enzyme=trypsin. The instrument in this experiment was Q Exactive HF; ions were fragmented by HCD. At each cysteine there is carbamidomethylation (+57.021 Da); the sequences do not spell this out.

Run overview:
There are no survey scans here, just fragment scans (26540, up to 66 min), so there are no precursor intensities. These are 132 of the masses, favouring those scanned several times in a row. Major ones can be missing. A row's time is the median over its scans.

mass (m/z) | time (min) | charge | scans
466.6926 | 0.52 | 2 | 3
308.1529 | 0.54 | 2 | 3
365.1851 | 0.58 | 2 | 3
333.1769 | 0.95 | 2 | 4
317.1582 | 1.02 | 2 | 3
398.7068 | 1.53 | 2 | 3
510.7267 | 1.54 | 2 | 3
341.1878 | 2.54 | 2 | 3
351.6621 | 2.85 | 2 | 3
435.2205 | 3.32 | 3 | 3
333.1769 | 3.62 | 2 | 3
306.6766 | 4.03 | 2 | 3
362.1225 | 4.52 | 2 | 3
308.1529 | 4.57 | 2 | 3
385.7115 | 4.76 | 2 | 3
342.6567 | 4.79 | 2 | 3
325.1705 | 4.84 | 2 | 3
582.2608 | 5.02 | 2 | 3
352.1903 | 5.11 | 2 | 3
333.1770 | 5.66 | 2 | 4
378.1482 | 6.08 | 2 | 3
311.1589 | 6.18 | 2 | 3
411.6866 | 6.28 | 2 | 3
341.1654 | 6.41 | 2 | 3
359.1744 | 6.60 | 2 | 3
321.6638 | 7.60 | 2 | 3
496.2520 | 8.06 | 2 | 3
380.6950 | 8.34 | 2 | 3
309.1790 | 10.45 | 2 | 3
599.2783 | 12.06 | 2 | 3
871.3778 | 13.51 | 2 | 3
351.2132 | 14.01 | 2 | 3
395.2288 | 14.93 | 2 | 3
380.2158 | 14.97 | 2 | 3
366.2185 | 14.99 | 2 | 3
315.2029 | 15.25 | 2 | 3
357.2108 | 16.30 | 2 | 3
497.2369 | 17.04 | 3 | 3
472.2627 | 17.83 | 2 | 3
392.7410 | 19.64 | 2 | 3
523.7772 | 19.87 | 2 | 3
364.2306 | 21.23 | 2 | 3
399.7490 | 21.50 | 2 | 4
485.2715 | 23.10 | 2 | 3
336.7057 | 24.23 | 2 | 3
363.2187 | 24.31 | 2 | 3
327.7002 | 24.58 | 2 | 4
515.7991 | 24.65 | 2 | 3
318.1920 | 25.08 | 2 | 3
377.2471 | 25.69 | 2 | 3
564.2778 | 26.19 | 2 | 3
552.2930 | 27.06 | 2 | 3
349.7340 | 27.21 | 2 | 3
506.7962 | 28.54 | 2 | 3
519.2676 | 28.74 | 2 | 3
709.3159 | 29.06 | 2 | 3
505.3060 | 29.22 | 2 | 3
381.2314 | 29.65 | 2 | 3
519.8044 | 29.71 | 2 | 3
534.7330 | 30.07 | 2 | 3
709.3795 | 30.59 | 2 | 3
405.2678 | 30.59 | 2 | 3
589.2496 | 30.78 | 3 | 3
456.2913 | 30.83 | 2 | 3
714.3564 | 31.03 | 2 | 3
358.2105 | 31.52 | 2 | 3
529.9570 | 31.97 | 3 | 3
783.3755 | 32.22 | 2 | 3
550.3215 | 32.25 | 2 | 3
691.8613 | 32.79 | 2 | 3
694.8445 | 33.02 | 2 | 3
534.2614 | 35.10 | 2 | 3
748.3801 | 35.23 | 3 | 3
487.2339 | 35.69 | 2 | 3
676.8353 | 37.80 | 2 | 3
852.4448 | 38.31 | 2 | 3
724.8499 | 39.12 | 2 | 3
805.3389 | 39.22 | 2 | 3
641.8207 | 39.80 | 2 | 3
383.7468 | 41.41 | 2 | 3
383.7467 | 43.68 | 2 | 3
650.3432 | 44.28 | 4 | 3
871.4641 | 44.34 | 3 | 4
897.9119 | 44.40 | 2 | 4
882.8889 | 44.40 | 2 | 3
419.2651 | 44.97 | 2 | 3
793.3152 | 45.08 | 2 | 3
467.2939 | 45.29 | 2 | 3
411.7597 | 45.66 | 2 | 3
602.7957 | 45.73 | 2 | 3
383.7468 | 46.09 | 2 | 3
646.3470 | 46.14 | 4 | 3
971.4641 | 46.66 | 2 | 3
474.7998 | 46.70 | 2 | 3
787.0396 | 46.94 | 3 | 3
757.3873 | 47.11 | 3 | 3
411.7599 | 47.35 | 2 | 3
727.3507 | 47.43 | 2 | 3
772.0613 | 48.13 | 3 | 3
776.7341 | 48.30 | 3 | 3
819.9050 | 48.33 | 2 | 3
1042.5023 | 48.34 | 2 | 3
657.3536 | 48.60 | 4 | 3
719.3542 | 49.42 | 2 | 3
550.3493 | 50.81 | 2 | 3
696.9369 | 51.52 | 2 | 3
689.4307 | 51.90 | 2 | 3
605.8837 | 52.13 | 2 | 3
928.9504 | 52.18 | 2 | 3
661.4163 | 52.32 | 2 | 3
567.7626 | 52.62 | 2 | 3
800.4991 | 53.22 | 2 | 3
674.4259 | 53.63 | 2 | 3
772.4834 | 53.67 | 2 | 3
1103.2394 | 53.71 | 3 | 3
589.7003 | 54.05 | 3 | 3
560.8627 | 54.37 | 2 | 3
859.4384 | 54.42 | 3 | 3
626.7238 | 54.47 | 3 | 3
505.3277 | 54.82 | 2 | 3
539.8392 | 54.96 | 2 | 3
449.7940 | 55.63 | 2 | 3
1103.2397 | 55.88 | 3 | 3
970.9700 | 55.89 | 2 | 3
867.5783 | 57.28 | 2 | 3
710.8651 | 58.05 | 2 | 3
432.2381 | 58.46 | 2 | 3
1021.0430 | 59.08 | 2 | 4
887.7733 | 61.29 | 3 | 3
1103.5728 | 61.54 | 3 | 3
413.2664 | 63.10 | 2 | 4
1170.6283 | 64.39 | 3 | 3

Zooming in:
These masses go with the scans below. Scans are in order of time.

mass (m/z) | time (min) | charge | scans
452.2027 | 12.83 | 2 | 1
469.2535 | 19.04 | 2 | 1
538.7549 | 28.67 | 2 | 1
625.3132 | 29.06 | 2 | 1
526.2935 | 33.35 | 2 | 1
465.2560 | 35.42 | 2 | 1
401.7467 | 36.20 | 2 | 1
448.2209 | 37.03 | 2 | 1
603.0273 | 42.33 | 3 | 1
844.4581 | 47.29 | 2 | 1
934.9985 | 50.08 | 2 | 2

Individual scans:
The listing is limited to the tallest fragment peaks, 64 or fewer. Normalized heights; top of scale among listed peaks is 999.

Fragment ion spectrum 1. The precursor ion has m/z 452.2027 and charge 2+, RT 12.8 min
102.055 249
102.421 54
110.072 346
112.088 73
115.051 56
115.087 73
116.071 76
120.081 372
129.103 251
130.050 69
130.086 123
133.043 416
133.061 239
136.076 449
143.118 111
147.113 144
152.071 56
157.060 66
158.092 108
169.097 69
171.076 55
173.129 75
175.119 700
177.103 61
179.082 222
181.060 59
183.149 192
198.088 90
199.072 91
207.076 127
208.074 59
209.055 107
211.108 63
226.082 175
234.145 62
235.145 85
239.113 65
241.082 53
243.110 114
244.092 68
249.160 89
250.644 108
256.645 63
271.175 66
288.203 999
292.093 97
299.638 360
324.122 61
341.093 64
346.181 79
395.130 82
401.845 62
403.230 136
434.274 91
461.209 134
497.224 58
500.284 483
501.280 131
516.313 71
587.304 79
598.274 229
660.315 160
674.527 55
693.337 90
Peak labels:
m/z 288.203: y2
m/z 175.119: y1
m/z 500.284: y4
m/z 133.043: imm. C(cam)
m/z 102.055: a1
m/z 226.082: b2-H2O
m/z 660.315: y5
m/z 403.230: y3
m/z 250.644: y4++
m/z 158.092: y1-NH3
m/z 112.088: imm. R-NH3
m/z 244.092: b2
m/z 271.175: y2-NH3
Peptide call: ENCPDLR
Match confidence: about even
Alternative assignments: ECNPDLR (less likely)

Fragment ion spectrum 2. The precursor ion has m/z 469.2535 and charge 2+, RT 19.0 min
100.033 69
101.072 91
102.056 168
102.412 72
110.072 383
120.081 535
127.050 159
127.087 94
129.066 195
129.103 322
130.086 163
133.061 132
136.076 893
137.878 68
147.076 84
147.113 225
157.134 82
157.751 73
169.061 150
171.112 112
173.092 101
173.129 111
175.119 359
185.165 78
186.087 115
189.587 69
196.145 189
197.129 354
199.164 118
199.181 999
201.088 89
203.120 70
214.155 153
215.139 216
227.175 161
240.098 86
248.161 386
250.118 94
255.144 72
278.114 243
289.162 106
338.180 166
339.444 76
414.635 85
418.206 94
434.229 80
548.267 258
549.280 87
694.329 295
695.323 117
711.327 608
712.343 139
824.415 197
Peak labels:
m/z 199.181: a2
m/z 136.076: imm. Y
m/z 711.327: y6
m/z 248.161: y2
m/z 129.103: y1-H2O
m/z 548.267: y5
m/z 147.113: y1
m/z 824.415: y7
m/z 130.086: y1-NH3
m/z 227.175: b2
m/z 434.229: y4
Peptide call: LIYNADTK
Match confidence: almost certain

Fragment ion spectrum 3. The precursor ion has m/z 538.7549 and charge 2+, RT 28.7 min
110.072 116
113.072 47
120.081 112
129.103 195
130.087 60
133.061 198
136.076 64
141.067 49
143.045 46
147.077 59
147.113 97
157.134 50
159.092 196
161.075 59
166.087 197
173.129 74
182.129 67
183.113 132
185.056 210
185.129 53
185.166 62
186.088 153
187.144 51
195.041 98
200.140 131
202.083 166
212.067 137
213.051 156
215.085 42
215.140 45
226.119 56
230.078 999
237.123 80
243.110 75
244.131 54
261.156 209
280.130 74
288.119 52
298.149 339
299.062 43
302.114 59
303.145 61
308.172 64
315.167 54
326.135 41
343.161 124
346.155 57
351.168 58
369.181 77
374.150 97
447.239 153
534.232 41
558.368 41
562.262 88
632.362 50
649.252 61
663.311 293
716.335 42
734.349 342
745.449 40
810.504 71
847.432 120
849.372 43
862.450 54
Peak labels:
m/z 230.078: b2
m/z 734.349: y6
m/z 663.311: y5
m/z 261.156: y2
m/z 159.092: imm. W
m/z 129.103: y1-H2O
m/z 202.083: a2
m/z 213.051: b2-NH3
m/z 447.239: y3
m/z 212.067: b2-H2O
m/z 343.161: b3
m/z 847.432: y7
m/z 147.113: y1
m/z 562.262: y4
m/z 130.087: y1-NH3
m/z 302.114: internal DW
m/z 315.167: a3
m/z 244.131: y2-NH3
m/z 185.129: internal LA
m/z 288.119: internal ATD
m/z 157.134: internal LA-CO
m/z 716.335: y6-H2O
m/z 326.135: b3-NH3
Peptide call: DNLATDWNK
Match confidence: almost certain

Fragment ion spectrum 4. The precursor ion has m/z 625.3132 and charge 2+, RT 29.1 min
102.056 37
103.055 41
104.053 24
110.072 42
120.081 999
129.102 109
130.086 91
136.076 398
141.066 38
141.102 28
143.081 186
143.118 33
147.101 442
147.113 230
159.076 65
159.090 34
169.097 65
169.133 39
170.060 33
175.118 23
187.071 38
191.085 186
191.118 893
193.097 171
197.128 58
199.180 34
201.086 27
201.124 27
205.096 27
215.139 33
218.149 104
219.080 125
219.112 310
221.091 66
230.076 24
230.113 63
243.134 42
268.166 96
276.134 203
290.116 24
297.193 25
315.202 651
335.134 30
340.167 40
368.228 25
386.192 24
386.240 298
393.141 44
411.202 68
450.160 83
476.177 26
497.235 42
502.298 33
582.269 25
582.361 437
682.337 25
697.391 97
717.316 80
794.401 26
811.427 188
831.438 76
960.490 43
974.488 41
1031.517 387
Peak labels:
m/z 120.081: imm. F
m/z 191.118: a2
m/z 315.202: y3
m/z 582.361: y6
m/z 136.076: imm. Y
m/z 1031.517: y10
m/z 219.112: b2
m/z 386.240: y4
m/z 147.113: y1
m/z 276.134: b3
m/z 811.427: y8
m/z 193.097: internal GY-CO
m/z 129.102: y1-H2O
m/z 218.149: y2
m/z 697.391: y7
m/z 268.166: internal PVA
m/z 130.086: y1-NH3
m/z 450.160: internal GYND
m/z 221.091: internal GY
m/z 169.097: internal AP
m/z 197.128: internal PV
m/z 393.141: internal YND
m/z 974.488: y9
m/z 169.133: internal PV-CO
m/z 335.134: internal GYN
m/z 141.102: internal AP-CO
m/z 205.096: internal FG
m/z 201.124: y2-NH3
m/z 794.401: y8-NH3
m/z 297.193: y3-H2O
m/z 368.228: y4-H2O
m/z 230.076: internal ND
Peptide call: AFGYNDPVAPAK
Match confidence: almost certain

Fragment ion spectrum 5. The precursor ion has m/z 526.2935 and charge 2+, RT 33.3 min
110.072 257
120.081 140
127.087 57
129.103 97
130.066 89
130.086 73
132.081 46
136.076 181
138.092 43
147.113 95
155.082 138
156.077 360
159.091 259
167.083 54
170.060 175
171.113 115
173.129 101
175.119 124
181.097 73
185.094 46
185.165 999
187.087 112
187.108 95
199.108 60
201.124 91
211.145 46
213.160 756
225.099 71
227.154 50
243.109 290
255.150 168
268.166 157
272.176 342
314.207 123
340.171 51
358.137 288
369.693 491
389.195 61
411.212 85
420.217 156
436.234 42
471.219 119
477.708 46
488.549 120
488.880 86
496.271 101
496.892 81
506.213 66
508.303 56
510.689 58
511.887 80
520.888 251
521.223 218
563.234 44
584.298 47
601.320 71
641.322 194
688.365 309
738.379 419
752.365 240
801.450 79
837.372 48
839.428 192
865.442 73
Peak labels:
m/z 185.165: a2
m/z 213.160: b2
m/z 369.693: y7++
m/z 738.379: y7
m/z 156.077: y1
m/z 243.109: y2
m/z 358.137: y3
m/z 110.072: imm. H
m/z 641.322: y6
m/z 839.428: y8
m/z 268.166: internal PGL
m/z 420.217: y8++
m/z 155.082: internal PG
m/z 314.207: b3
m/z 471.219: y4
m/z 171.113: internal GL
m/z 173.129: internal VT-CO
m/z 201.124: internal VT
m/z 411.212: y8-H2O++
m/z 181.097: internal TP-H2O
m/z 225.099: y2-H2O
m/z 199.108: internal TP
m/z 127.087: internal PG-CO
m/z 584.298: y5
Peptide call: LVTPGLIDSH
Match confidence: almost certain

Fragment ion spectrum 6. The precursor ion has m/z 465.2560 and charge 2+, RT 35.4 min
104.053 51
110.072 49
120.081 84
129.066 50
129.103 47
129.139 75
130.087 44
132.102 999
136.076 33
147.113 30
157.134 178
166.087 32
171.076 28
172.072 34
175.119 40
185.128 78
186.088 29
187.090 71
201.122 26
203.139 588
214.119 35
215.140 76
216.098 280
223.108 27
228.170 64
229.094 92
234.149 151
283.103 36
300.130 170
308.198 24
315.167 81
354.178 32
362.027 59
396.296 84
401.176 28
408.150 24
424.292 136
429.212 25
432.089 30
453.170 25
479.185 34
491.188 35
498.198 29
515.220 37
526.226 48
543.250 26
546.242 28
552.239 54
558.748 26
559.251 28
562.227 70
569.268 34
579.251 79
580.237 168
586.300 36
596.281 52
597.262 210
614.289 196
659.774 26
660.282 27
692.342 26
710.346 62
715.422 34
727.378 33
Peak labels:
m/z 132.102: y1
m/z 203.139: y2
m/z 216.098: b2
m/z 597.262: b7-NH3
m/z 614.289: b7
m/z 300.130: internal NGGA
m/z 229.094: internal NGG
m/z 315.167: b3
m/z 185.128: y2-H2O
m/z 710.346: b8-NH3
m/z 596.281: b7-H2O
m/z 129.066: internal GA
m/z 526.226: b6-NH3
m/z 214.119: internal NV
m/z 172.072: internal NG
m/z 727.378: b8
m/z 186.088: internal GGA
m/z 543.250: b6
m/z 429.212: b4
Peptide call: TNVNGGAIAL
Match confidence: almost certain

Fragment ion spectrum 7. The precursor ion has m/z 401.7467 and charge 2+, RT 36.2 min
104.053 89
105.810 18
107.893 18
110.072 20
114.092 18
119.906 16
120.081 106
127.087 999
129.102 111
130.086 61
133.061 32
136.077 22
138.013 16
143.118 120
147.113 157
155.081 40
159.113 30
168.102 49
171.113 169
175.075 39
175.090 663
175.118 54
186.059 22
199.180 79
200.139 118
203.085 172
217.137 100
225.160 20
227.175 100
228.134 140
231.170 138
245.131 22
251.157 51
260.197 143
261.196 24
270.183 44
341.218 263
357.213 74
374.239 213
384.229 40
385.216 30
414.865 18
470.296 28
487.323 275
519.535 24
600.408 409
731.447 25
Peak labels:
m/z 175.090: a2
m/z 600.408: y5
m/z 487.323: y4
m/z 341.218: internal ILN
m/z 374.239: y3
m/z 203.085: b2
m/z 147.113: y1
m/z 260.197: y2
m/z 228.134: internal LN
m/z 200.139: internal LN-CO
m/z 129.102: y1-H2O
m/z 217.137: internal MI-CO
m/z 227.175: internal IL
m/z 104.053: imm. M
m/z 199.180: internal IL-CO
m/z 357.213: y3-NH3
m/z 130.086: y1-NH3
m/z 470.296: y4-NH3
m/z 731.447: y6
m/z 245.131: internal MI
Peptide call: AMILNLK
Match confidence: almost certain

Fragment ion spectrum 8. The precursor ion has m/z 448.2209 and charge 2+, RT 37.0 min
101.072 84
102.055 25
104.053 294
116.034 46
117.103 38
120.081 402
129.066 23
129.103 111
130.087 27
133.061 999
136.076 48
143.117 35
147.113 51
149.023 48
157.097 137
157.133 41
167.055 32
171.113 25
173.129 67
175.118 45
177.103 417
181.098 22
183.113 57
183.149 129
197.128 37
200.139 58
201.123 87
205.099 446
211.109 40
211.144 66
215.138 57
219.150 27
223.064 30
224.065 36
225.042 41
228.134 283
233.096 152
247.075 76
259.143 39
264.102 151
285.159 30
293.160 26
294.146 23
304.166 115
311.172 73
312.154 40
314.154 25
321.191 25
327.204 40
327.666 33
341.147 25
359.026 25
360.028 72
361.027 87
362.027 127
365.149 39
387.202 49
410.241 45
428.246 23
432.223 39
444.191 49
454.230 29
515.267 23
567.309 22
Peak labels:
m/z 133.061: y1
m/z 205.099: b2
m/z 177.103: a2
m/z 120.081: imm. F
m/z 104.053: imm. M
m/z 228.134: internal VQ
m/z 233.096: internal TM
m/z 264.102: y2
m/z 304.166: b3
m/z 201.123: internal VT
m/z 101.072: imm. Q
m/z 247.075: y2-NH3
m/z 173.129: internal VT-CO
m/z 200.139: internal VQ-CO
m/z 183.113: internal VT-H2O
m/z 116.034: y1-NH3
m/z 327.204: internal VQV
m/z 365.149: y3
m/z 432.223: b4
Peptide call: GFVQVTMN
Match confidence: almost certain

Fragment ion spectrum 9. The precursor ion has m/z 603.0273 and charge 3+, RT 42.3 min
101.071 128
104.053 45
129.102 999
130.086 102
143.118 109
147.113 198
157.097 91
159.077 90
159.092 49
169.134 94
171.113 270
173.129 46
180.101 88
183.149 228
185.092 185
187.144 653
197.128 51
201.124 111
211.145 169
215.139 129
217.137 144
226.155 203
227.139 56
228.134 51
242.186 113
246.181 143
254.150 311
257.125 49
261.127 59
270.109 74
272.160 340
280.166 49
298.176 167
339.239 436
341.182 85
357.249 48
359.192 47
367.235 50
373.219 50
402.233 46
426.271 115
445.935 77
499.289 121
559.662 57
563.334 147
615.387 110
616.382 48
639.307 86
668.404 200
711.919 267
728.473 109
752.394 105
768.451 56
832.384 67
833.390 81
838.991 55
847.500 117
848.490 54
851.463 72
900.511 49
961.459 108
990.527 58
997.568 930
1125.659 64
Peak labels:
m/z 129.102: y1-H2O
m/z 997.568: y10
m/z 339.239: internal PLK
m/z 272.160: b3
m/z 254.150: b3-H2O
m/z 171.113: b2
m/z 711.919: y14++
m/z 668.404: y13++
m/z 147.113: y1
m/z 298.176: internal LSP
m/z 563.334: y11++
m/z 246.181: y2
m/z 101.071: imm. Q
m/z 499.289: y10++
m/z 847.500: y17++
m/z 426.271: internal SPLK
m/z 615.387: y6
m/z 728.473: y7
m/z 143.118: a2
m/z 130.086: y1-NH3
m/z 270.109: internal PGD
m/z 1125.659: y11
m/z 838.991: y17-NH3++
m/z 367.235: b4-H2O
m/z 900.511: y9
m/z 280.166: internal LSP-H2O
m/z 257.125: internal GAQ
m/z 359.192: internal GTLS
Peptide call: LGTLSPLKPGDLGAQIVK
Match confidence: almost certain

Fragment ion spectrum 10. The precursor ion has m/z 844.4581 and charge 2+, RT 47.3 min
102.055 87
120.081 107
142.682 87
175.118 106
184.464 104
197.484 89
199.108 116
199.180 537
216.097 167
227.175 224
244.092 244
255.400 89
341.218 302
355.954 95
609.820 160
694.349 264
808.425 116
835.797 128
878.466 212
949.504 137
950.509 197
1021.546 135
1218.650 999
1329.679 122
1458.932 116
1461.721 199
Peak labels:
m/z 1218.650: y12
m/z 199.180: a2
m/z 341.218: b3
m/z 694.349: y6
m/z 244.092: internal NE
m/z 227.175: b2
m/z 878.466: y8
m/z 1461.721: y14
m/z 216.097: internal NE-CO
m/z 609.820: y12++
m/z 949.504: y9
m/z 1329.679: y13-H2O
m/z 199.108: internal PT
m/z 175.118: y1
m/z 102.055: imm. E
Peptide call: IINEPTAAAIAYGLDR
Match confidence: highly likely

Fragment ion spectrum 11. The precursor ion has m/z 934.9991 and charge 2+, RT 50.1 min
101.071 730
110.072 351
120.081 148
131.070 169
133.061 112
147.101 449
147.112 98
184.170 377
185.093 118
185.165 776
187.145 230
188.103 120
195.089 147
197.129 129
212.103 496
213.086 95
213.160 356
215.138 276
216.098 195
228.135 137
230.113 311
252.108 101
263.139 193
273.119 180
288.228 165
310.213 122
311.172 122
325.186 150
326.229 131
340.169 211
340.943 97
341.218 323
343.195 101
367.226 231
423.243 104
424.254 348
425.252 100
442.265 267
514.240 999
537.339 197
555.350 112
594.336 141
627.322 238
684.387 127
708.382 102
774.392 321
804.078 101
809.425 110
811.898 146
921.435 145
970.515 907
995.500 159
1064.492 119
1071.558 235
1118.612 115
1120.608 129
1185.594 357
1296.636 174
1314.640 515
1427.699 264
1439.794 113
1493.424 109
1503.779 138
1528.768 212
Peak labels: nothing assigned
Peptide call: no confident match

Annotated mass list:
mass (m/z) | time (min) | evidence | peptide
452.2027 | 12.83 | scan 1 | ENCPDLR (uncertain)
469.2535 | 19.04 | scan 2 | LIYNADTK
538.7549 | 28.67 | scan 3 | DNLATDWNK
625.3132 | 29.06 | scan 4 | AFGYNDPVAPAK
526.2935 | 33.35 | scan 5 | LVTPGLIDSH
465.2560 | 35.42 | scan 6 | TNVNGGAIAL
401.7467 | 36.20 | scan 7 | AMILNLK
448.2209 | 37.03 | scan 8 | GFVQVTMN
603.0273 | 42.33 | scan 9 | LGTLSPLKPGDLGAQIVK
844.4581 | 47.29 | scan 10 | IINEPTAAAIAYGLDR
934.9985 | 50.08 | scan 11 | unknown